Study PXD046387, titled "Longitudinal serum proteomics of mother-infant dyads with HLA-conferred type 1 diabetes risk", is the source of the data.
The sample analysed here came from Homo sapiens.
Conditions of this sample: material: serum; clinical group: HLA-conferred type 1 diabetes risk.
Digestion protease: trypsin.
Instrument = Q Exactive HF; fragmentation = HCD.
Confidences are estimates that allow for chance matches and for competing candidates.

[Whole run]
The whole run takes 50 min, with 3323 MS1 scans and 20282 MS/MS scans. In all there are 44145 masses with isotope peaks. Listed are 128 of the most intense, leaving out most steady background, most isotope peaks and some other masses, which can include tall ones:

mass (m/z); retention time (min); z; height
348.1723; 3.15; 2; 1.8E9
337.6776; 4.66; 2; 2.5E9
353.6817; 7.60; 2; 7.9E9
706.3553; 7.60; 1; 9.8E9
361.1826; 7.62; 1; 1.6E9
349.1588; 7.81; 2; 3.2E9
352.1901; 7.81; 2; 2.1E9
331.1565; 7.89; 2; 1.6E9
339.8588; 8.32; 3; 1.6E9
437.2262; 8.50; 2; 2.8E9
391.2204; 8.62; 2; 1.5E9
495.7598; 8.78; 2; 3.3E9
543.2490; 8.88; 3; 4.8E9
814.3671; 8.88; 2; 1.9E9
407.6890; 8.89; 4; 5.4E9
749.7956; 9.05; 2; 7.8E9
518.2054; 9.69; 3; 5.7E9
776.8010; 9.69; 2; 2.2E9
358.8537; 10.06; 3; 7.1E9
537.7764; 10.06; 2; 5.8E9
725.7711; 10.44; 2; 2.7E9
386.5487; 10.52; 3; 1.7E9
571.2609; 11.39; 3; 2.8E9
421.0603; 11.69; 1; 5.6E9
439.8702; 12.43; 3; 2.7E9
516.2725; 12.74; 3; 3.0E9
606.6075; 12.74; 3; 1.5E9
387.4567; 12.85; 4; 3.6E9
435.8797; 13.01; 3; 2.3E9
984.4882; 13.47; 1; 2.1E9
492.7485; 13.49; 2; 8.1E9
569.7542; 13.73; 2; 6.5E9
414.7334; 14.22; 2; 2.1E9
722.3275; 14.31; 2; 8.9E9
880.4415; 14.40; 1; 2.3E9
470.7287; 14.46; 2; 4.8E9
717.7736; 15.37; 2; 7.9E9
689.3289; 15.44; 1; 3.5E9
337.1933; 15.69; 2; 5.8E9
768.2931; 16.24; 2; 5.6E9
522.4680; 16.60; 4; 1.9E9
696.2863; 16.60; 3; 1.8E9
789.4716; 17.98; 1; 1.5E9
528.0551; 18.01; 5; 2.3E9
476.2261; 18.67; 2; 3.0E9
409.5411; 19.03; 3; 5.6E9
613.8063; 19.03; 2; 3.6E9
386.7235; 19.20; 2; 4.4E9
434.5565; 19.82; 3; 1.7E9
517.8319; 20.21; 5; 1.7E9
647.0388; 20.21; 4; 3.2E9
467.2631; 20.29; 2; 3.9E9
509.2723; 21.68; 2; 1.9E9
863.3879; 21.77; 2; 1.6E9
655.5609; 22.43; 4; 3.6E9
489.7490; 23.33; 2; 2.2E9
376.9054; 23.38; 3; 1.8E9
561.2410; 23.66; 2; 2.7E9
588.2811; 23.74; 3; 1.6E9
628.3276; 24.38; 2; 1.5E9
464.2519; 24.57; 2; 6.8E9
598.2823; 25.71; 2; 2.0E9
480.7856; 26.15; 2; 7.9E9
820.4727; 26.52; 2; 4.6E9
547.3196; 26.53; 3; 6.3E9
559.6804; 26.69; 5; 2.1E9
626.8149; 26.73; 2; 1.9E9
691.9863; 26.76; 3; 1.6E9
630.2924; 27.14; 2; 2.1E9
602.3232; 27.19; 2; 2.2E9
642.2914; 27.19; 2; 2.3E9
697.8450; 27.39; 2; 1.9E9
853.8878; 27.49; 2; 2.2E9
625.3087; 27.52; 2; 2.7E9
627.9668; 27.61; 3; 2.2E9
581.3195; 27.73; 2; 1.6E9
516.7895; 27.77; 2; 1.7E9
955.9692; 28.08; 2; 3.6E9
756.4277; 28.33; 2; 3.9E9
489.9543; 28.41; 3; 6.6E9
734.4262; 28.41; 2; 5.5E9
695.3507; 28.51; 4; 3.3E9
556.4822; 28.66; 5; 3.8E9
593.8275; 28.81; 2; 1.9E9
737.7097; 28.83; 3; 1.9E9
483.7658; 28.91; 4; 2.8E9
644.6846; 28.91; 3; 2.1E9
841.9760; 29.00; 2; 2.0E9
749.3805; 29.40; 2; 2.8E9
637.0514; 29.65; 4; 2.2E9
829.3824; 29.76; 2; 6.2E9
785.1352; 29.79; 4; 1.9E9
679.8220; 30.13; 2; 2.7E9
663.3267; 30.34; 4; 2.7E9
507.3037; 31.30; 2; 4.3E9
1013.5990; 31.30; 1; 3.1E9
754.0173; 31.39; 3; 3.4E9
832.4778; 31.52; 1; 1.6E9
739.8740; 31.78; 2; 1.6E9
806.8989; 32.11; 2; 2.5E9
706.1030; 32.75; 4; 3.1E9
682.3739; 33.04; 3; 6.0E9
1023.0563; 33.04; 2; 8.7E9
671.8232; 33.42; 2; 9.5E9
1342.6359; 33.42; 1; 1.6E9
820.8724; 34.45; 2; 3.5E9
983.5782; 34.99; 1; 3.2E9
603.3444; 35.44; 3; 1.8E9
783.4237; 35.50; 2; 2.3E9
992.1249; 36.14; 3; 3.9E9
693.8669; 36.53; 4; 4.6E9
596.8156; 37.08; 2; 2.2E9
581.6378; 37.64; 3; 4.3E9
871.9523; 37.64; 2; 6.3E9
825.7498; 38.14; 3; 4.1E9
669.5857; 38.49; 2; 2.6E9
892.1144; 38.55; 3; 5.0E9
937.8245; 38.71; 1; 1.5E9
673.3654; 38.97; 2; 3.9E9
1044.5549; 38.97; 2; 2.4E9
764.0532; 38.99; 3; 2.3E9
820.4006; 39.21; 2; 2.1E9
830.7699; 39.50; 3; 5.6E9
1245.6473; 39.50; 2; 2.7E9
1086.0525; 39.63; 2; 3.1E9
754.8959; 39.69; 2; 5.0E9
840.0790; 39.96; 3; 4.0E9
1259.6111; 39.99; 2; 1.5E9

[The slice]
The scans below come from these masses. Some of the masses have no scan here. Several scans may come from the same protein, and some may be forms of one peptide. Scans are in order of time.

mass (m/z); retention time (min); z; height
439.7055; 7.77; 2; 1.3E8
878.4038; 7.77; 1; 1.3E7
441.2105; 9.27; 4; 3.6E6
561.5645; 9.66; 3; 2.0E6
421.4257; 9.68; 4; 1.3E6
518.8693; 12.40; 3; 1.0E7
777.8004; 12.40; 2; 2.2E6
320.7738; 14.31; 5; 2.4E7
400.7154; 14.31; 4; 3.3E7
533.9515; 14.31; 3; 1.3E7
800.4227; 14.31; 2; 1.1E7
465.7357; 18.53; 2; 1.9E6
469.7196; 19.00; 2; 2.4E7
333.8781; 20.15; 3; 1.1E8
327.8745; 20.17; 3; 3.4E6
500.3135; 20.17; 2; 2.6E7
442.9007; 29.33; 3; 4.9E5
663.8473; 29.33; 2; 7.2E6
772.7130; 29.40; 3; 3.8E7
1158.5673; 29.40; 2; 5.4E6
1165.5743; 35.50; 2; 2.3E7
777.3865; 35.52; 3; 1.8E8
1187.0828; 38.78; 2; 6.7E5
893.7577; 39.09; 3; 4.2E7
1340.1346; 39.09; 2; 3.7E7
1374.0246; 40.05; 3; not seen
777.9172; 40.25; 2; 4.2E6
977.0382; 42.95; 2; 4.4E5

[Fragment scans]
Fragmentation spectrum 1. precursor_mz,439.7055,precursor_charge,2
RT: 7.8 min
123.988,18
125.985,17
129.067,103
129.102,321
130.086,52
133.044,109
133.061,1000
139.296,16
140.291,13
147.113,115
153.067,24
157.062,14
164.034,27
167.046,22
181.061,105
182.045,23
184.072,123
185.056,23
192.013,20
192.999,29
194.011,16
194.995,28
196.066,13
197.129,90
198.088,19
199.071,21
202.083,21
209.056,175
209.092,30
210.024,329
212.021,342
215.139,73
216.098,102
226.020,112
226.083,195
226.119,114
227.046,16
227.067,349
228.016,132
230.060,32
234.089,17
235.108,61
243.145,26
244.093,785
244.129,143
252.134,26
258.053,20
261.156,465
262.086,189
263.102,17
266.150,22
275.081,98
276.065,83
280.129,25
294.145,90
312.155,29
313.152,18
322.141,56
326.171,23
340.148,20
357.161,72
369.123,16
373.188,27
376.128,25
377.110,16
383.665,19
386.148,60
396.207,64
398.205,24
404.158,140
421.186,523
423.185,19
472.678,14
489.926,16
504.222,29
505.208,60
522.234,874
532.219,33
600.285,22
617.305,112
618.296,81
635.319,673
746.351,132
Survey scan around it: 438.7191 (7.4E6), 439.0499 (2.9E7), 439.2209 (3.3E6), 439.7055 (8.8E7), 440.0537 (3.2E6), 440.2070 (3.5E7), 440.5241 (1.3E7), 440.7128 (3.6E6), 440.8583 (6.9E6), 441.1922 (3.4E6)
Proposed peptide: DQLTC[+57.0215]NK (confidence 99%)
Source protein: Complement C3 (C3, P01024)
Assigned peaks: 147.113 = y1 +K, 261.156 = y2 +N, 421.186 = y3 +C[+57.0215], 522.234 = y4 +T, 635.319 = y5 +L, 244.093 = b2 +DQ, 129.102 = y1-H2O, 130.086 = y1-NH3, 243.145 = y2-H2O, 244.129 = y2-NH3, 404.158 = y3-NH3, 504.222 = y4-H2O, 505.208 = y4-NH3, 617.305 = y5-H2O, 618.296 = y5-NH3, 746.351 = y6-NH3, 373.188 = y6-H2O 2+, 226.083 = b2-H2O, 227.067 = b2-NH3, 340.148 = b3-NH3, 216.098 = a2, 197.129 = int(LT-H2O), 215.139 = int(LT), 234.089 = int(TC[+57.0215]-CO), 262.086 = int(TC[+57.0215]), 275.081 = int(C[+57.0215]N), 376.128 = int(TC[+57.0215]N), 133.044 = imm(C(cam))

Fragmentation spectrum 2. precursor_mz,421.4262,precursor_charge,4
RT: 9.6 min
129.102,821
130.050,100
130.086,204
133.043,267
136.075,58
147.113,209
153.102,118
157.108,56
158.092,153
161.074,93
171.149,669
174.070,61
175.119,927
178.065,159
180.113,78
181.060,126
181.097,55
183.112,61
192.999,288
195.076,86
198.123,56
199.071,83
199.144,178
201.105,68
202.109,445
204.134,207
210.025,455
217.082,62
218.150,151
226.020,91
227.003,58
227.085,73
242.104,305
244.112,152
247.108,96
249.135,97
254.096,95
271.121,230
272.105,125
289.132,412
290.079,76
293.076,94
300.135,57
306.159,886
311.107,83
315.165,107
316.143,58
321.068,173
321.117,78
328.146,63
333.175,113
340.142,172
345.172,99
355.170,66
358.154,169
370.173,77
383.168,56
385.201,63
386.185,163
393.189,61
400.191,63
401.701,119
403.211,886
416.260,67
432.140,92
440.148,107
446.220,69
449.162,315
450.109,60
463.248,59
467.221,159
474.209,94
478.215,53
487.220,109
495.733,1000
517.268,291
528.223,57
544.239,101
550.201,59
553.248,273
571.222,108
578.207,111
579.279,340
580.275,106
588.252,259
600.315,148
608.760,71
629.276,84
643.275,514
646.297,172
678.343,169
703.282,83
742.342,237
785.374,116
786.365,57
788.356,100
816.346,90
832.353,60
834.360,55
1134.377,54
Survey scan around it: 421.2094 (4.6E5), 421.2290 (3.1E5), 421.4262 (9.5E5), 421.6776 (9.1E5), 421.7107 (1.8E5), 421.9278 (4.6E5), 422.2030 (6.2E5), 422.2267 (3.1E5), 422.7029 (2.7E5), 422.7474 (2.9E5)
Proposed peptide: KC[+57.0215]C[+57.0215]EDGMRENPMR (confidence 99%)
Source protein: Complement C3 (C3, P01024)
Assigned peaks: 175.119 = y1 +R, 306.159 = y2 +M, 403.211 = y3 +P, 202.109 = y3 2+, 646.297 = y5 +EN, 401.701 = y6 2+ +R, 467.221 = y7 2+ +M, 495.733 = y8 2+ +G, 553.248 = y9 2+ +D, 289.132 = b2 +KC[+57.0215], 449.162 = b3 +C[+57.0215], 578.207 = b4 +E, 157.108 = y1-H2O, 158.092 = y1-NH3, 385.201 = y3-H2O, 386.185 = y3-NH3, 629.276 = y5-NH3, 785.374 = y6-NH3, 393.189 = y6-NH3 2+, 487.220 = y8-NH3 2+, 544.239 = y9-H2O 2+, 608.760 = y10-H2O 2+, 271.121 = b2-H2O, 272.105 = b2-NH3, 432.140 = b3-NH3, 345.172 = int(GMR), 400.191 = int(REN), 450.109 = int(C[+57.0215]C[+57.0215]E), 474.209 = int(GMRE), 133.043 = imm(C(cam))

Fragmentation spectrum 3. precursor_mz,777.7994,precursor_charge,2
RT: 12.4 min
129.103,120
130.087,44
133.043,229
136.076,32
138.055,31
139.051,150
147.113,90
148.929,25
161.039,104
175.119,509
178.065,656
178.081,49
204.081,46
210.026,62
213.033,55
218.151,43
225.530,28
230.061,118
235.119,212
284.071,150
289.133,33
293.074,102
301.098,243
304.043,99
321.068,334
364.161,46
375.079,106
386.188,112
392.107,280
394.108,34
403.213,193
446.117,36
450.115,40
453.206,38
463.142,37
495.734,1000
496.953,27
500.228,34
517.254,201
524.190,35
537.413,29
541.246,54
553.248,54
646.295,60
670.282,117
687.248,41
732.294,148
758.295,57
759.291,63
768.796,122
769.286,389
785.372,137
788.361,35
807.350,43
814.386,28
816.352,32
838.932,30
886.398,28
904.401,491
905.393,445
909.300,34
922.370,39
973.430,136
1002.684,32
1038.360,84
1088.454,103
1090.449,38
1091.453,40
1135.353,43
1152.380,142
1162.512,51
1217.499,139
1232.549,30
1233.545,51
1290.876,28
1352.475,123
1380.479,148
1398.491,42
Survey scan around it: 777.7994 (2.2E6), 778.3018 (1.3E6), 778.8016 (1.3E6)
Against scan 2, this peptide measures about 128.09 Da lighter. Shared peaks include that scan's y1, y3, y5, y8 2+ and y9 2+. Shifted by that mass: that scan's b3 to 321.068 (b2 here), b4 to 450.115 (b3 here).
Proposed peptide: C[+57.0215]C[+57.0215]EDGMRENPMR (confidence 99%)
Source protein: Complement C3 (C3, P01024)
Assigned peaks: 175.119 = y1 +R, 403.213 = y3 +PM, 517.254 = y4 +N, 646.295 = y5 +E, 495.734 = y8 2+ +GMR, 553.248 = y9 2+ +D, 321.068 = b2 +C[+57.0215]C[+57.0215], 450.115 = b3 +E, 909.300 = b7, 1152.380 = b9 +EN, 1380.479 = b11 +PM, 289.133 = y2-NH3, 386.188 = y3-NH3, 500.228 = y4-NH3, 785.372 = y6-NH3, 973.430 = y8-NH3, 1088.454 = y9-NH3, 1217.499 = y10-NH3, 1135.353 = b9-NH3, 133.043 = a1, 293.074 = a2, 768.796 = prec-H2O 2+, 769.286 = prec-NH3 2+

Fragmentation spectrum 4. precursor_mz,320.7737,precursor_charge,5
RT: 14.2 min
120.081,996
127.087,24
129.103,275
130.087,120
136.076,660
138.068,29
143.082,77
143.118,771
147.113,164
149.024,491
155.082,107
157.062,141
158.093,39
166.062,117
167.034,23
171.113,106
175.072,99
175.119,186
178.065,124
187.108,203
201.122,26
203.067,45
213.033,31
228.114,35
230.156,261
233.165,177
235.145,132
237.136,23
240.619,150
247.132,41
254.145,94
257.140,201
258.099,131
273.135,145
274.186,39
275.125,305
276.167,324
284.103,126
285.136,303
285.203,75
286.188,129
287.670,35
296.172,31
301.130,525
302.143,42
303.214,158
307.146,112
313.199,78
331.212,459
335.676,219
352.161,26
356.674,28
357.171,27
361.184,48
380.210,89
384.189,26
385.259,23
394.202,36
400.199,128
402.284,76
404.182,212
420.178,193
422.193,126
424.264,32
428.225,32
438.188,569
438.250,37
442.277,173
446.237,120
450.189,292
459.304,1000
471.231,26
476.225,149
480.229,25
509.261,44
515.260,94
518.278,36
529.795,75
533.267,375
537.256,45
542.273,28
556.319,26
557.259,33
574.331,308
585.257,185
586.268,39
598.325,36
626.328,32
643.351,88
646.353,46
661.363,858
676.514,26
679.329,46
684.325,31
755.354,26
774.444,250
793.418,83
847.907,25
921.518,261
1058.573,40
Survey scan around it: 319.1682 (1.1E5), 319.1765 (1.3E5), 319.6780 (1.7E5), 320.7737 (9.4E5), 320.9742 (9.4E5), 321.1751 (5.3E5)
Proposed peptide: AAVYHHFISDGVRK (confidence 99%)
Source protein: Complement C3 (C3, P01024)
Assigned peaks: 147.113 = y1 +K, 303.214 = y2 +R, 402.284 = y3 +V, 459.304 = y4 +G, 230.156 = y4 2+, 574.331 = y5 +D, 287.670 = y5 2+, 661.363 = y6 +S, 774.444 = y7 +I, 921.518 = y8 +F, 1058.573 = y9 +H, 529.795 = y9 2+, 598.325 = y10 2+ +H, 143.082 = b2 +AA, 542.273 = b5 +VYH, 679.329 = b6 +H, 129.103 = y1-H2O, 130.087 = y1-NH3, 285.203 = y2-H2O, 286.188 = y2-NH3, 385.259 = y3-NH3, 442.277 = y4-NH3, 556.319 = y5-H2O, 643.351 = y6-H2O, 313.199 = int(GVR), 400.199 = int(VYH), 422.193 = int(HHF), 428.225 = int(DGVR), 438.188 = int(YHH), 537.256 = int(VYHH), 585.257 = int(YHHF), 120.081 = imm(F), 136.076 = imm(Y)

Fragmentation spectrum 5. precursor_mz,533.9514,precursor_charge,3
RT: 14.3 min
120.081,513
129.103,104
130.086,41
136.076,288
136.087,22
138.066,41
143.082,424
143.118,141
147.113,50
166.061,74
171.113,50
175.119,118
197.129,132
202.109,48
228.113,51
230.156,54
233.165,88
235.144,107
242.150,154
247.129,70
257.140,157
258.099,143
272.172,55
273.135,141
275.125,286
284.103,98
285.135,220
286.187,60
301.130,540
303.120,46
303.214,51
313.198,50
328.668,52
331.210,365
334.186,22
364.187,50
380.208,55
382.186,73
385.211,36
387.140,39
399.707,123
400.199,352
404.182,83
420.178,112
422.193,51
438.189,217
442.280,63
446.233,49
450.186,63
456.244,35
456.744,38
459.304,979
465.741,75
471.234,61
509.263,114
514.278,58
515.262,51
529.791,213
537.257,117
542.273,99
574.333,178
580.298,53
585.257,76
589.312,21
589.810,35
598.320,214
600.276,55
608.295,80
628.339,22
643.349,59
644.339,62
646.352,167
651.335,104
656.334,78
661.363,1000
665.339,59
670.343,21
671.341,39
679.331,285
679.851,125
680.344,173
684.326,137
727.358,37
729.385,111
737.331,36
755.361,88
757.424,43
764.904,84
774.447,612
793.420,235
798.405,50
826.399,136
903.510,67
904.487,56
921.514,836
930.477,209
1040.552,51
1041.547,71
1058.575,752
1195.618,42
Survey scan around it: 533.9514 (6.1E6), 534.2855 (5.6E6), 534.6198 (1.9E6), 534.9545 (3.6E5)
The same neutral mass as scan 4, at another charge and at about the same time. Shared peaks include scan 4's y4 2+, y5, y6, y7, y8, y9, y9 2+ and y10 2+.
Proposed peptide: AAVYHHFISDGVRK (confidence 99%)
Source protein: Complement C3 (C3, P01024)
Assigned peaks: 147.113 = y1 +K, 303.214 = y2 +R, 459.304 = y4 +GV, 230.156 = y4 2+, 574.333 = y5 +D, 661.363 = y6 +S, 774.447 = y7 +I, 921.514 = y8 +F, 1058.575 = y9 +H, 529.791 = y9 2+, 598.320 = y10 2+ +H, 679.851 = y11 2+ +Y, 729.385 = y12 2+ +V, 764.904 = y13 2+ +A, 143.082 = b2 +AA, 242.150 = b3 +V, 542.273 = b5 +YH, 679.331 = b6 +H, 826.399 = b7 +F, 129.103 = y1-H2O, 130.086 = y1-NH3, 286.187 = y2-NH3, 442.280 = y4-NH3, 643.349 = y6-H2O, 644.339 = y6-NH3, 757.424 = y7-NH3, 903.510 = y8-H2O, 904.487 = y8-NH3, 1041.547 = y9-NH3, 589.312 = y10-H2O 2+, 589.810 = y10-NH3 2+, 671.341 = y11-NH3 2+, 514.278 = a5, 651.335 = a6, 798.405 = a7, 143.118 = int(AV-CO), 171.113 = int(AV), 247.129 = int(HH-CO), 257.140 = int(HF-CO), 273.135 = int(YH-CO), 275.125 = int(HH), 285.135 = int(HF), 301.130 = int(YH), 313.198 = int(GVR), 400.199 = int(VYH), 422.193 = int(HHF), 438.189 = int(YHH), 471.234 = int(AVYH), 537.257 = int(VYHH), 585.257 = int(YHHF), 120.081 = imm(F), 136.076 = imm(Y)

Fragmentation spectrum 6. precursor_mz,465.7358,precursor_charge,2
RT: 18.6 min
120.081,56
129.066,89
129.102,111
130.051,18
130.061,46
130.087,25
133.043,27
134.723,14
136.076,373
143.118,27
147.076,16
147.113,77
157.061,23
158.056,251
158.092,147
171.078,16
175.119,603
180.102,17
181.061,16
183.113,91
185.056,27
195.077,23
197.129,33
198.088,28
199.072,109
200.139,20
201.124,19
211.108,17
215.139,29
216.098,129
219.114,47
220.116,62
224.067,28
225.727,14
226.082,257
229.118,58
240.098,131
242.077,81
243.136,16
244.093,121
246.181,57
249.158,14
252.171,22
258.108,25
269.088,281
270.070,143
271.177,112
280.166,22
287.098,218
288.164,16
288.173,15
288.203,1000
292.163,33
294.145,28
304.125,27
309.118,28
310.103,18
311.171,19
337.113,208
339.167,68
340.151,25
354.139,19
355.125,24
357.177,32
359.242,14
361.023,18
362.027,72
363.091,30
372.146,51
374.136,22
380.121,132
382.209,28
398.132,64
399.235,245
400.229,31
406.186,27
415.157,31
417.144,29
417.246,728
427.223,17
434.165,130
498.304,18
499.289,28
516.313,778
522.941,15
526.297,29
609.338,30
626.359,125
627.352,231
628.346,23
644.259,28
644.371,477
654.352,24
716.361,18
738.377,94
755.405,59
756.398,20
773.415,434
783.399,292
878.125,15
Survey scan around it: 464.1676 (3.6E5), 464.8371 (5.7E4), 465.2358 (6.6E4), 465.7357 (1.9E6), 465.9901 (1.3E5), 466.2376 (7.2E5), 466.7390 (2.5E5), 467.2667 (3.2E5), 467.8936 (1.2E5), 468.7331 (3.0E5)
Proposed peptide: [+43.0058]-NEQVEIR (confidence 85%)
Source protein: Complement C3 (C3, P01024)
Assigned peaks: 175.119 = y1 +R, 288.203 = y2 +I, 417.246 = y3 +E, 516.313 = y4 +V, 644.371 = y5 +Q, 773.415 = y6 +E, 158.056 = b1 +[+43.0058]-N, 287.098 = b2 +E, 415.157 = b3 +Q, 158.092 = y1-NH3, 271.177 = y2-NH3, 399.235 = y3-H2O, 498.304 = y4-H2O, 499.289 = y4-NH3, 626.359 = y5-H2O, 627.352 = y5-NH3, 755.405 = y6-H2O, 269.088 = b2-H2O, 270.070 = b2-NH3, 398.132 = b3-NH3, 130.061 = a1, 201.124 = int(VE-CO), 211.108 = int(VE-H2O), 229.118 = int(VE), 240.098 = int(EQ-H2O), 258.108 = int(EQ), 339.167 = int(EQV-H2O), 357.177 = int(EQV)

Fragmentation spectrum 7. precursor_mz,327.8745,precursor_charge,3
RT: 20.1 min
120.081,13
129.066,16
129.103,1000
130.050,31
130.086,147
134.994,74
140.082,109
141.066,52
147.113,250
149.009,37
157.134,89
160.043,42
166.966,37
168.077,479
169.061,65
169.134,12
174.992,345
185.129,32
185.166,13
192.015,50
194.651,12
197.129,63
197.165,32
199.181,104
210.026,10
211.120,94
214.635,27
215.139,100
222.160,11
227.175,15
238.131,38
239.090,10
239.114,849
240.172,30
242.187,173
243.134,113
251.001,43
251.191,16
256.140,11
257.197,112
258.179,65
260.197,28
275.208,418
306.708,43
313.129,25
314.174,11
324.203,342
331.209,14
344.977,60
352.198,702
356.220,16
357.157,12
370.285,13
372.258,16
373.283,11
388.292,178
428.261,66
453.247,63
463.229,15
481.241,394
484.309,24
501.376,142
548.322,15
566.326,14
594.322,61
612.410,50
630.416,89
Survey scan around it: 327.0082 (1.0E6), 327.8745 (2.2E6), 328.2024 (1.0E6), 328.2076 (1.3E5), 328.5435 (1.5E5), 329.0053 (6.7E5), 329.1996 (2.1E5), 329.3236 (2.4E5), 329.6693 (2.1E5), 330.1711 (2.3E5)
Proposed peptide: no reliable match

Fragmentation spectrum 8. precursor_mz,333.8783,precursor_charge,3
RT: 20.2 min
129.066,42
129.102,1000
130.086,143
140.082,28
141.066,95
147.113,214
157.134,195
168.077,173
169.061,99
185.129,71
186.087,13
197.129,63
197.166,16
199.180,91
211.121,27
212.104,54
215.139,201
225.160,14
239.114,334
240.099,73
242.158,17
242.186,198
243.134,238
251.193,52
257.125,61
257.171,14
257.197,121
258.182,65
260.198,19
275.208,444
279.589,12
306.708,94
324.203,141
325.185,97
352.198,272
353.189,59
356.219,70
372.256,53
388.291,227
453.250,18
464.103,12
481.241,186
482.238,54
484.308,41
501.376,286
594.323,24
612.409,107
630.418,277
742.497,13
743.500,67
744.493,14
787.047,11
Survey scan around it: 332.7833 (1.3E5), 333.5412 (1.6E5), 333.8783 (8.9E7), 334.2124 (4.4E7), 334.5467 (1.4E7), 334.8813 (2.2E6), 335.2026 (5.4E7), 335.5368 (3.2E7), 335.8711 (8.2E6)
Proposed peptide: QGALELIKK (confidence 99%)
Source protein: Complement C3 (C3, P01024)
Assigned peaks: 147.113 = y1 +K, 275.208 = y2 +K, 388.291 = y3 +I, 501.376 = y4 +L, 251.193 = y4 2+, 630.418 = y5 +E, 743.500 = y6 +L, 372.256 = y6 2+, 186.087 = b2 +QG, 257.125 = b3 +A, 129.102 = y1-H2O, 130.086 = y1-NH3, 257.197 = y2-H2O, 258.182 = y2-NH3, 612.409 = y5-H2O, 306.708 = y5-H2O 2+, 168.077 = b2-H2O, 169.061 = b2-NH3, 239.114 = b3-H2O, 240.099 = b3-NH3, 352.198 = b4-H2O, 481.241 = b5-H2O, 594.323 = b6-H2O, 129.066 = int(GA), 157.134 = int(AL-CO), 185.129 = int(AL), 215.139 = int(LE-CO), 242.186 = int(IK), 243.134 = int(LE), 356.219 = int(LEL)

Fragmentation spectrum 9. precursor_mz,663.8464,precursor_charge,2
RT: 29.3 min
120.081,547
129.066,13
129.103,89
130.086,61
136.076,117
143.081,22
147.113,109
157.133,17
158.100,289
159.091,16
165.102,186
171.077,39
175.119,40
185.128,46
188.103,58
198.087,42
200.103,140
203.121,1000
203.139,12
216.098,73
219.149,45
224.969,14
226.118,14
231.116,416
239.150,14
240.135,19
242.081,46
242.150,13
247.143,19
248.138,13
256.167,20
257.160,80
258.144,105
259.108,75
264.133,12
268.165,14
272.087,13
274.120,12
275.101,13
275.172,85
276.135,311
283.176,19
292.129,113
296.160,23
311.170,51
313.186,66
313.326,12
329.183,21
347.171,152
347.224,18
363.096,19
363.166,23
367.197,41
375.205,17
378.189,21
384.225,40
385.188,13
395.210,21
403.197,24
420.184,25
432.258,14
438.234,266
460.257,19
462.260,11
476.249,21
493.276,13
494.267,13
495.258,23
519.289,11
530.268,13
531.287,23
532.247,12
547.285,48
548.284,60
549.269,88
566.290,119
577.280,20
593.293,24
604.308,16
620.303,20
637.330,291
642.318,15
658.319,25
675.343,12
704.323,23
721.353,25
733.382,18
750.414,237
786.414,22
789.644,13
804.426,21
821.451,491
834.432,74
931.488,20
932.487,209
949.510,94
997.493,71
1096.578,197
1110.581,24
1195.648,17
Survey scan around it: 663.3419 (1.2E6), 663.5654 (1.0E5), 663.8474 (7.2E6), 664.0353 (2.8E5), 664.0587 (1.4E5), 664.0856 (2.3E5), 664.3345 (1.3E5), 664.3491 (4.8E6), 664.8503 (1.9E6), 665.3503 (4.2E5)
Proposed peptide: MVFQALAQYQK (confidence 99%)
Source protein: Complement C3 (C3, P01024)
Assigned peaks: 147.113 = y1 +K, 275.172 = y2 +Q, 438.234 = y3 +Y, 566.290 = y4 +Q, 637.330 = y5 +A, 750.414 = y6 +L, 821.451 = y7 +A, 949.510 = y8 +Q, 1096.578 = y9 +F, 1195.648 = y10 +V, 231.116 = b2 +MV, 378.189 = b3 +F, 577.280 = b5 +QA, 129.103 = y1-H2O, 130.086 = y1-NH3, 257.160 = y2-H2O, 258.144 = y2-NH3, 548.284 = y4-H2O, 549.269 = y4-NH3, 620.303 = y5-NH3, 733.382 = y6-NH3, 367.197 = y6-NH3 2+, 804.426 = y7-NH3, 932.487 = y8-NH3, 203.121 = a2, 157.133 = int(AL-CO), 185.128 = int(AL), 200.103 = int(QA), 219.149 = int(VF-CO), 247.143 = int(VF), 248.138 = int(FQ-CO), 256.167 = int(ALA), 264.133 = int(QY-CO), 276.135 = int(FQ), 292.129 = int(QY), 313.186 = int(QAL), 347.171 = int(FQA), 363.166 = int(AQY), 375.205 = int(VFQ), 384.225 = int(QALA), 460.257 = int(FQAL), 476.249 = int(LAQY), 120.081 = imm(F), 136.076 = imm(Y)

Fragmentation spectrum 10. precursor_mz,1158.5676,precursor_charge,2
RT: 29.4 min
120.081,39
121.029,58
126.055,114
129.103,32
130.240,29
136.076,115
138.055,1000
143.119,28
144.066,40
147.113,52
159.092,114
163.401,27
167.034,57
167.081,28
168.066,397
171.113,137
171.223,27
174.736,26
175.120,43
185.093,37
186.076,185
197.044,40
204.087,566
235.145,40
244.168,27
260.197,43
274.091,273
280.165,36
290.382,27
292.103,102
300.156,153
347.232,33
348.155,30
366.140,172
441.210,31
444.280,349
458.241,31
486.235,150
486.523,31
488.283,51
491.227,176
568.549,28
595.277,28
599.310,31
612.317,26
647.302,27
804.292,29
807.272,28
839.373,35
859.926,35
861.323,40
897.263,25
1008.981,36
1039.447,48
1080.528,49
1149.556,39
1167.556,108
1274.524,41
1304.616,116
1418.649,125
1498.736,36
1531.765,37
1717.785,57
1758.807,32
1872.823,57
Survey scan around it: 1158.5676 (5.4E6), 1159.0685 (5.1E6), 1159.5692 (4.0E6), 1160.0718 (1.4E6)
Proposed peptide: GLEWIGEINHSGSTNYNPSLK (confidence 99%)
Source protein: Immunoglobulin heavy variable 4-34 (IGHV4-34, P06331)
Assigned peaks: 147.113 = y1 +K, 260.197 = y2 +L, 347.232 = y3 +S, 444.280 = y4 +P, 1080.528 = y10, 1167.556 = y11 +S, 1304.616 = y12 +H, 1418.649 = y13 +N, 1531.765 = y14 +I, 1717.785 = y16 +GE, 1008.981 = y18 2+ +WI, 171.113 = b2 +GL, 300.156 = b3 +E, 486.235 = b4 +W, 599.310 = b5 +I, 1149.556 = b10, 647.302 = b12 2+ +SG, 1758.807 = b16, 1872.823 = b17 +N, 129.103 = y1-H2O, 143.119 = a2, 458.241 = a4, 136.076 = imm(Y), 159.092 = imm(W)

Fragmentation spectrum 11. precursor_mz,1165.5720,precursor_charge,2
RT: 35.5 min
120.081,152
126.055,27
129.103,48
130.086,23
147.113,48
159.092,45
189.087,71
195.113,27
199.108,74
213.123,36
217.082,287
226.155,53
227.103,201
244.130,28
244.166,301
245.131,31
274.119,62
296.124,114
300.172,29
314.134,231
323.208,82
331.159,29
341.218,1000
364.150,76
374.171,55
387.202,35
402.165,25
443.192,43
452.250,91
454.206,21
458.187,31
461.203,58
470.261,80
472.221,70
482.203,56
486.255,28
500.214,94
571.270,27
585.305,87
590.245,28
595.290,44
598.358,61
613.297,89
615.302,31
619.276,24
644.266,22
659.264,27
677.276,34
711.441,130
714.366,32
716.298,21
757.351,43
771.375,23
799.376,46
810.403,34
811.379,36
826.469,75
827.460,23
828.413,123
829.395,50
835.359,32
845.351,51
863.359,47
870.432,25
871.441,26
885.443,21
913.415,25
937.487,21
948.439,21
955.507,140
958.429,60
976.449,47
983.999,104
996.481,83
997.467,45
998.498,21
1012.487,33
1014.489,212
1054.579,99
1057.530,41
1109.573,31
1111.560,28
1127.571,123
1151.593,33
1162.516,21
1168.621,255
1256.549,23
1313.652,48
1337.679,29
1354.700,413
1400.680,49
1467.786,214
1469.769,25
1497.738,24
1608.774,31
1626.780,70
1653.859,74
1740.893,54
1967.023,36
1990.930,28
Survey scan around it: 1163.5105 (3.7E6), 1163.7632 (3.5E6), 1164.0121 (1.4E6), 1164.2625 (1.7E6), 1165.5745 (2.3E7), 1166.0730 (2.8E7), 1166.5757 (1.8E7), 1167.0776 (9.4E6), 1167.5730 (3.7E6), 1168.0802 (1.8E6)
Proposed peptide: SEFPESWLWNVEDLKEPPK (confidence 99%)
Source protein: Complement C3 (C3, P01024)
Assigned peaks: 147.113 = y1 +K, 244.166 = y2 +P, 341.218 = y3 +P, 470.261 = y4 +E, 598.358 = y5 +K, 711.441 = y6 +L, 826.469 = y7 +D, 955.507 = y8 +E, 1054.579 = y9 +V, 1168.621 = y10 +N, 1354.700 = y11 +W, 1467.786 = y12 +L, 1653.859 = y13 +W, 1740.893 = y14 +S, 983.999 = y16 2+ +PE, 1057.530 = y17 2+ +F, 217.082 = b2 +SE, 364.150 = b3 +F, 461.203 = b4 +P, 590.245 = b5 +E, 677.276 = b6 +S, 863.359 = b7 +W, 976.449 = b8 +L, 1162.516 = b9 +W, 129.103 = y1-H2O, 130.086 = y1-NH3, 226.155 = y2-H2O, 323.208 = y3-H2O, 452.250 = y4-H2O, 1151.593 = y10-NH3, 1337.679 = y11-NH3, 443.192 = b4-H2O, 659.264 = b6-H2O, 845.351 = b7-H2O, 958.429 = b8-H2O, 189.087 = a2, 835.359 = a7, 195.113 = int(PP), 199.108 = int(PE-CO), 227.103 = int(PE), 274.119 = int(SW), 296.124 = int(PES-H2O), 300.172 = int(WL), 314.134 = int(PES), 374.171 = int(EFP), 387.202 = int(SWL), 458.187 = int(NVED), 486.255 = int(EDLK), 500.214 = int(PESW), 613.297 = int(PESWL), 799.376 = int(PESWLW), 120.081 = imm(F), 159.092 = imm(W)

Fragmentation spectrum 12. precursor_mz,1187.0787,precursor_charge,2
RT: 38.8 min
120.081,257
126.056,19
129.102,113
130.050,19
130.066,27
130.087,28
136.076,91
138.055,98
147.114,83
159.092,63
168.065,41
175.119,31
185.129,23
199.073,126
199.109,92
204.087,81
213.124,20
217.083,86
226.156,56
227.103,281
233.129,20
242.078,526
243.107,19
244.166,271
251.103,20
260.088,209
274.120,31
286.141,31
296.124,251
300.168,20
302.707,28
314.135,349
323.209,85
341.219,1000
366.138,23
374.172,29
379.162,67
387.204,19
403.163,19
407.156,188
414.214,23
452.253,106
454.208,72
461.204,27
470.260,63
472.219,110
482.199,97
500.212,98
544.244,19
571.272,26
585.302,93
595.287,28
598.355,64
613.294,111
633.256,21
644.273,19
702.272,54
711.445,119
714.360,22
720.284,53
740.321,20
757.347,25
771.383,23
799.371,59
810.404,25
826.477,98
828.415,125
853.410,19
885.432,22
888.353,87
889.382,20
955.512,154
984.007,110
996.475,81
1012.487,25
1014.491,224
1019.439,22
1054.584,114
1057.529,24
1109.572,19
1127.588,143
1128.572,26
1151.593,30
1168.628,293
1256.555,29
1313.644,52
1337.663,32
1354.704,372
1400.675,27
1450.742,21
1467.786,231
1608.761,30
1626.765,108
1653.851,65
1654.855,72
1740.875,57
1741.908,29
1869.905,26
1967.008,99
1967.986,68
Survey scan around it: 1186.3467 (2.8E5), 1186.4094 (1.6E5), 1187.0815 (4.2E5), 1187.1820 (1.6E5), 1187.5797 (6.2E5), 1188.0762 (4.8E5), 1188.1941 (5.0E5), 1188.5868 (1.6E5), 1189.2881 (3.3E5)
Against scan 11, this peptide measures about 43.01 Da heavier. Shared peaks include scan 11's y9, y10, y11, y12, y13, y14, y16 2+ and y17 2+. Moved by the same mass: that scan's b2 to 260.088, b3 to 407.156, b5 to 633.256, b6 to 720.284.
Proposed peptide: [+43.0058]-SEFPESWLWNVEDLKEPPK (confidence 90%)
Source protein: Complement C3 (C3, P01024)
Assigned peaks: 147.114 = y1 +K, 244.166 = y2 +P, 341.219 = y3 +P, 470.260 = y4 +E, 598.355 = y5 +K, 711.445 = y6 +L, 826.477 = y7 +D, 955.512 = y8 +E, 1054.584 = y9 +V, 1168.628 = y10 +N, 1354.704 = y11 +W, 1467.786 = y12 +L, 1653.851 = y13 +W, 1740.875 = y14 +S, 1869.905 = y15 +E, 1967.008 = y16 +P, 984.007 = y16 2+, 1057.529 = y17 2+ +F, 260.088 = b2 +[+43.0058]-SE, 407.156 = b3 +F, 633.256 = b5 +PE, 720.284 = b6 +S, 1019.439 = b8 +WL, 129.102 = y1-H2O, 130.087 = y1-NH3, 226.156 = y2-H2O, 323.209 = y3-H2O, 452.253 = y4-H2O, 1151.593 = y10-NH3, 1337.663 = y11-NH3, 1450.742 = y12-NH3, 242.078 = b2-H2O, 702.272 = b6-H2O, 888.353 = b7-H2O, 379.162 = a3, 199.073 = int(ES-H2O), 199.109 = int(PE-CO), 217.083 = int(ES), 227.103 = int(PE), 274.120 = int(SW), 296.124 = int(PES-H2O), 300.168 = int(WL), 314.135 = int(PES), 374.172 = int(EFP), 387.204 = int(SWL), 403.163 = int(ESW), 414.214 = int(LWN), 461.204 = int(FPES), 500.212 = int(PESW), 120.081 = imm(F), 159.092 = imm(W), 1654.855 = y13 isotope

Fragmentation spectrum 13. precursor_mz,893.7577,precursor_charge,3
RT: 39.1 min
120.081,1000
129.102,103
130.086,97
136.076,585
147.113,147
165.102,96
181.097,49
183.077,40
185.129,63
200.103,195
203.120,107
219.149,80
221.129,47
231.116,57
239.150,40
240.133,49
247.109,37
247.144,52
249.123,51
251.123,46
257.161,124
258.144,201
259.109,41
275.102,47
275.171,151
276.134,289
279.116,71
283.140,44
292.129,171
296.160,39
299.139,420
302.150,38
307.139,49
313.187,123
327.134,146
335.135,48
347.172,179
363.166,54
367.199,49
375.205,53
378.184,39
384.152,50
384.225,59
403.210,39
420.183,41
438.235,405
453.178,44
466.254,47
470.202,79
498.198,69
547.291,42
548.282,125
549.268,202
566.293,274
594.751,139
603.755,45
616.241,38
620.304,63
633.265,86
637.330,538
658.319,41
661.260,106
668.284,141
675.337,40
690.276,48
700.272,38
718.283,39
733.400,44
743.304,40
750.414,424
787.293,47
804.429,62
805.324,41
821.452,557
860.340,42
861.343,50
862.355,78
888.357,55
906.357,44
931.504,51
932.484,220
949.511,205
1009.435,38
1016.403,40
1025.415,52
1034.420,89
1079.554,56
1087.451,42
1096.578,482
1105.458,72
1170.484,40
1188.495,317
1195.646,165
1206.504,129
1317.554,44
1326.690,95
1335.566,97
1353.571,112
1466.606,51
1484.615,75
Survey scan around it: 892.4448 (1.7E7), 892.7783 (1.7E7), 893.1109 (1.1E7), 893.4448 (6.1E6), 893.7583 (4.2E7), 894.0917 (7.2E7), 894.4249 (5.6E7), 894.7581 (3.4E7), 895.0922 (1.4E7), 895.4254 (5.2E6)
Relative to scan 9, the neutral mass is about 1352.57 Da heavier. Shared peaks include scan 9's y3, y4, y5, y6, y7, y8, y9 and y10.
Proposed peptide: YYGGGYGSTQATFMVFQALAQYQK (confidence 99%)
Source protein: Complement C3 (C3, P01024)
Assigned peaks: 147.113 = y1 +K, 275.171 = y2 +Q, 438.235 = y3 +Y, 566.293 = y4 +Q, 637.330 = y5 +A, 750.414 = y6 +L, 821.452 = y7 +A, 949.511 = y8 +Q, 1096.578 = y9 +F, 1195.646 = y10 +V, 1326.690 = y11 +M, 327.134 = b2 +YY, 384.152 = b3 +G, 498.198 = b5 +GG, 661.260 = b6 +Y, 718.283 = b7 +G, 906.357 = b9 +ST, 1034.420 = b10 +Q, 1105.458 = b11 +A, 1206.504 = b12 +T, 1353.571 = b13 +F, 1484.615 = b14 +M, 129.102 = y1-H2O, 130.086 = y1-NH3, 257.161 = y2-H2O, 258.144 = y2-NH3, 548.282 = y4-H2O, 549.268 = y4-NH3, 620.304 = y5-NH3, 367.199 = y6-NH3 2+, 804.429 = y7-NH3, 932.484 = y8-NH3, 1079.554 = y9-NH3, 700.272 = b7-H2O, 888.357 = b9-H2O, 1016.403 = b10-H2O, 1087.451 = b11-H2O, 1188.495 = b12-H2O, 1335.566 = b13-H2O, 1466.606 = b14-H2O, 299.139 = a2, 470.202 = a5, 633.265 = a6, 185.129 = int(AL), 200.103 = int(QA), 203.120 = int(MV-CO), 219.149 = int(VF-CO), 221.129 = int(TF-CO), 231.116 = int(MV), 247.144 = int(VF), 249.123 = int(TF), 251.123 = int(FM-CO), 276.134 = int(FQ), 279.116 = int(FM), 292.129 = int(QY), 313.187 = int(QAL), 335.135 = int(YGGG), 347.172 = int(FQA), 363.166 = int(AQY), 375.205 = int(VFQ), 378.184 = int(FMV), 384.225 = int(QALA), 120.081 = imm(F), 136.076 = imm(Y)

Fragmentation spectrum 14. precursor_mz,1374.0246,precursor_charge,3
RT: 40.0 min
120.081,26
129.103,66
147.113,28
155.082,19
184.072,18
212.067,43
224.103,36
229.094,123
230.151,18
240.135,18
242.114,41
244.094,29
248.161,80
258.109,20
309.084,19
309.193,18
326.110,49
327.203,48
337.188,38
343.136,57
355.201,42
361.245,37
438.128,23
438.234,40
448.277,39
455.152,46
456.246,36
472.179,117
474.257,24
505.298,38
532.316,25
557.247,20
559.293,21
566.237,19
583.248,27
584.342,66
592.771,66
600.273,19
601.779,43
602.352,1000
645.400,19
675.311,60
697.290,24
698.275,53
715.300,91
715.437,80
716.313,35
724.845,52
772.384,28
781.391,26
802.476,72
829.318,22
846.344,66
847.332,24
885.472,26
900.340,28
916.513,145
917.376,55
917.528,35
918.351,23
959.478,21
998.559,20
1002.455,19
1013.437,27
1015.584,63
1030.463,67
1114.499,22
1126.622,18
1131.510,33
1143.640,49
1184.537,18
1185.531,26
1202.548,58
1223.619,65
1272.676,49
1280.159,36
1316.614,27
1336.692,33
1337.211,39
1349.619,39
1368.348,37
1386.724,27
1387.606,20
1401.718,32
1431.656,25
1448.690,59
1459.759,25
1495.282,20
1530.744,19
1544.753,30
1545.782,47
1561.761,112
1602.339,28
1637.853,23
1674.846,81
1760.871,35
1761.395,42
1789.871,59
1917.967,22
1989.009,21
Proposed peptide: NNNEKDMALTAFVLISLQEAKDIC[+57.0215]EEQVNSLPGSITK (confidence 99%)
Source protein: Complement C3 (C3, P01024)
Assigned peaks: 147.113 = y1 +K, 248.161 = y2 +T, 361.245 = y3 +I, 448.277 = y4 +S, 505.298 = y5 +G, 602.352 = y6 +P, 715.437 = y7 +L, 802.476 = y8 +S, 916.513 = y9 +N, 1015.584 = y10 +V, 1143.640 = y11 +Q, 1272.676 = y12 +E, 1401.718 = y13 +E, 1789.871 = y16 +DIC[+57.0215], 1917.967 = y17 +K, 959.478 = y17 2+, 1989.009 = y18 +A, 1336.692 = y24 2+, 1459.759 = y26 2+ +FV, 1495.282 = y27 2+ +A, 1602.339 = y29 2+ +LT, 1637.853 = y30 2+ +A, 229.094 = b2 +NN, 343.136 = b3 +N, 472.179 = b4 +E, 600.273 = b5 +K, 715.300 = b6 +D, 846.344 = b7 +M, 917.376 = b8 +A, 1030.463 = b9 +L, 1131.510 = b10 +T, 1202.548 = b11 +A, 601.779 = b11 2+, 1349.619 = b12 +F, 675.311 = b12 2+, 1448.690 = b13 +V, 724.845 = b13 2+, 1561.761 = b14 +L, 781.391 = b14 2+, 1674.846 = b15 +I, 1223.619 = b22 2+, 1280.159 = b23 2+ +I, 129.103 = y1-H2O, 230.151 = y2-H2O, 584.342 = y6-H2O, 998.559 = y10-NH3, 1126.622 = y11-NH3, 212.067 = b2-NH3, 326.110 = b3-NH3, 455.152 = b4-NH3, 583.248 = b5-NH3, 697.290 = b6-H2O, 698.275 = b6-NH3, 829.318 = b7-NH3, 900.340 = b8-NH3, 1013.437 = b9-NH3, 1114.499 = b10-NH3, 557.247 = b10-H2O 2+, 1184.537 = b11-H2O, 1185.531 = b11-NH3, 592.771 = b11-H2O 2+, 1431.656 = b13-NH3, 1544.753 = b14-NH3, 772.384 = b14-H2O 2+, 1368.348 = prec-NH3 3+, 155.082 = int(PG), 224.103 = int(PGS-H2O), 242.114 = int(PGS), 244.094 = int(NE), 258.109 = int(QE), 355.201 = int(SLPG), 456.246 = int(PGSIT), 120.081 = imm(F)

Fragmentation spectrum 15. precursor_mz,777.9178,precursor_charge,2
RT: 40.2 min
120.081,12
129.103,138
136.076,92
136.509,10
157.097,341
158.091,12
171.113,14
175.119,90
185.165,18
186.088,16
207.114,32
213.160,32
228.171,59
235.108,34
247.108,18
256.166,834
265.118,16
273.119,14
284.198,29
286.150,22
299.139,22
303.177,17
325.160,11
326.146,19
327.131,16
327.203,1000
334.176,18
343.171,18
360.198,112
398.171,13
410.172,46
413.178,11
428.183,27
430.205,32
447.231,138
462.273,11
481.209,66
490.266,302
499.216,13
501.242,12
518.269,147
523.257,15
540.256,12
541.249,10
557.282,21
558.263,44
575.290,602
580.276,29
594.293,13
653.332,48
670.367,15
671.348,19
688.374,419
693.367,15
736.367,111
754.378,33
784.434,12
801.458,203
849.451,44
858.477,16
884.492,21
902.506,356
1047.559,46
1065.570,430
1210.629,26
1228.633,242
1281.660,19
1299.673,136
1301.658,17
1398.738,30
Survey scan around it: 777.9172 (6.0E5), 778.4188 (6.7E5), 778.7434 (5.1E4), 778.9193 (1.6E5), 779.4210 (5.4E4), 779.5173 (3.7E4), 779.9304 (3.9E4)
Proposed peptide: [+43.0058]-LVAYYTLIGASGQR (confidence 90%)
Source protein: Complement C3 (C3, P01024)
Assigned peaks: 175.119 = y1 +R, 303.177 = y2 +Q, 360.198 = y3 +G, 447.231 = y4 +S, 518.269 = y5 +A, 575.290 = y6 +G, 688.374 = y7 +I, 801.458 = y8 +L, 902.506 = y9 +T, 1065.570 = y10 +Y, 1228.633 = y11 +Y, 1299.673 = y12 +A, 1398.738 = y13 +V, 157.097 = b1 +[+43.0058]-L, 256.166 = b2 +V, 327.203 = b3 +A, 490.266 = b4 +Y, 653.332 = b5 +Y, 754.378 = b6 +T, 158.091 = y1-NH3, 286.150 = y2-NH3, 343.171 = y3-NH3, 430.205 = y4-NH3, 501.242 = y5-NH3, 557.282 = y6-H2O, 558.263 = y6-NH3, 670.367 = y7-H2O, 671.348 = y7-NH3, 784.434 = y8-NH3, 884.492 = y9-H2O, 1047.559 = y10-H2O, 1210.629 = y11-H2O, 1281.660 = y12-H2O, 736.367 = b6-H2O, 849.451 = b7-H2O, 129.103 = a1, 228.171 = a2, 462.273 = a4, 171.113 = int(VA), 186.088 = int(GQ), 207.114 = int(AY-CO), 235.108 = int(AY), 247.108 = int(YT-H2O), 265.118 = int(YT), 273.119 = int(SGQ), 284.198 = int(LIG), 299.139 = int(YY-CO), 327.131 = int(YY), 334.176 = int(VAY), 398.171 = int(AYY), 410.172 = int(YYT-H2O), 428.183 = int(YYT), 499.216 = int(AYYT), 136.076 = imm(Y)

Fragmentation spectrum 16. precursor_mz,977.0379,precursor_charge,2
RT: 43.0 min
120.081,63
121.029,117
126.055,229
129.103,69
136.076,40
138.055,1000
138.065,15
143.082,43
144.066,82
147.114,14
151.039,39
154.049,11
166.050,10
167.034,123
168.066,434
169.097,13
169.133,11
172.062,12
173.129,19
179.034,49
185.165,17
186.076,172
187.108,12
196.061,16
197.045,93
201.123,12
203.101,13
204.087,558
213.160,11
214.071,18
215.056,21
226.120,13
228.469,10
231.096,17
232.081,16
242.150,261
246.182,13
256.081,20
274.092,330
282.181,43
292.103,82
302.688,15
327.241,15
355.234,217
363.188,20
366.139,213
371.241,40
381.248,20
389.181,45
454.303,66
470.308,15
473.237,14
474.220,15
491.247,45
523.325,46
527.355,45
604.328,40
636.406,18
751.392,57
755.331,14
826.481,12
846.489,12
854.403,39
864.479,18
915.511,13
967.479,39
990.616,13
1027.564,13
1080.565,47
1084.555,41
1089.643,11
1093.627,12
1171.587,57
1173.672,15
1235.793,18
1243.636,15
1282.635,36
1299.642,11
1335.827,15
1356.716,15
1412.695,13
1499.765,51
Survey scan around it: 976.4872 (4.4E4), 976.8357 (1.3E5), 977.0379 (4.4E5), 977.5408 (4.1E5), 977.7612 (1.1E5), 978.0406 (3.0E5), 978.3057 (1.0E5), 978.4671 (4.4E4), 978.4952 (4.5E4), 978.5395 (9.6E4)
Proposed peptide: [+43.0058]-VVLVSLQSGYLFIQTDK (confidence 90%)
Source protein: Complement C3 (C3, P01024)
Assigned peaks: 147.114 = y1 +K, 363.188 = y3 +TD, 491.247 = y4 +Q, 604.328 = y5 +I, 751.392 = y6 +F, 864.479 = y7 +L, 1027.564 = y8 +Y, 1084.555 = y9 +G, 1171.587 = y10 +S, 1299.642 = y11 +Q, 1499.765 = y13 +SL, 143.082 = b1 +[+43.0058]-V, 242.150 = b2 +V, 355.234 = b3 +L, 454.303 = b4 +V, 129.103 = y1-H2O, 473.237 = y4-H2O, 474.220 = y4-NH3, 1282.635 = y11-NH3, 523.325 = b5-H2O, 636.406 = b6-H2O, 327.241 = a3, 120.081 = imm(F), 136.076 = imm(Y)

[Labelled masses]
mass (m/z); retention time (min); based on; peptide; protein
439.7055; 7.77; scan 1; DQLTC[+57.0215]NK; C3
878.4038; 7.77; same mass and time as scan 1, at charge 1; DQLTC[+57.0215]NK; C3
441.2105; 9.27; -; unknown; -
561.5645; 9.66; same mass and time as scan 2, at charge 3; KC[+57.0215]C[+57.0215]EDGMRENPMR; C3
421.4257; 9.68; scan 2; KC[+57.0215]C[+57.0215]EDGMRENPMR; C3
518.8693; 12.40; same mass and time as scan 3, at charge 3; C[+57.0215]C[+57.0215]EDGMRENPMR; C3
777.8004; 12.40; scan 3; C[+57.0215]C[+57.0215]EDGMRENPMR; C3
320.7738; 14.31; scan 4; AAVYHHFISDGVRK; C3
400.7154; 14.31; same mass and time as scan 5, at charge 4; AAVYHHFISDGVRK; C3
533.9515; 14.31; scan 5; AAVYHHFISDGVRK; C3
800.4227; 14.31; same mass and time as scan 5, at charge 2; AAVYHHFISDGVRK; C3
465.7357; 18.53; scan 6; [+43.0058]-NEQVEIR; C3
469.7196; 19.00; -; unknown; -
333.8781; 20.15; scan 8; QGALELIKK; C3
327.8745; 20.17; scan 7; unknown; -
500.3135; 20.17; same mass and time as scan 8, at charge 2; QGALELIKK; C3
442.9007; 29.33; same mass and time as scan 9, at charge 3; MVFQALAQYQK; C3
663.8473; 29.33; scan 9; MVFQALAQYQK; C3
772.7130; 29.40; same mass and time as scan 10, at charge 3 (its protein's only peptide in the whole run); GLEWIGEINHSGSTNYNPSLK; IGHV4-34 (rests on one peptide)
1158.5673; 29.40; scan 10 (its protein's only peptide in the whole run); GLEWIGEINHSGSTNYNPSLK; IGHV4-34 (rests on one peptide)
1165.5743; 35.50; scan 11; SEFPESWLWNVEDLKEPPK; C3
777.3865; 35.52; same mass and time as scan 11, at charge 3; SEFPESWLWNVEDLKEPPK; C3
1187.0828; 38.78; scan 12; [+43.0058]-SEFPESWLWNVEDLKEPPK; C3
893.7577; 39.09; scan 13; YYGGGYGSTQATFMVFQALAQYQK; C3
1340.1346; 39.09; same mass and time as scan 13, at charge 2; YYGGGYGSTQATFMVFQALAQYQK; C3
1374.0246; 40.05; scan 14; NNNEKDMALTAFVLISLQEAKDIC[+57.0215]EEQVNSLPGSITK; C3
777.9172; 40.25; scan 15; [+43.0058]-LVAYYTLIGASGQR; C3
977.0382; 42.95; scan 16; [+43.0058]-VVLVSLQSGYLFIQTDK; C3

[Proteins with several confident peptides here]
- Scans 1, 2, 3, 4, 5, 6, 8, 9, 11, 12, 13, 14, 15 and 16: 12 peptides of Complement C3 (C3, P01024). These scans cover residues 120-136, 531-544, 692-704, 765-783, 842-848, 914-927, 1043-1051, 1135-1171, 1261-1284 and 1354-1360 of its 1663 residues.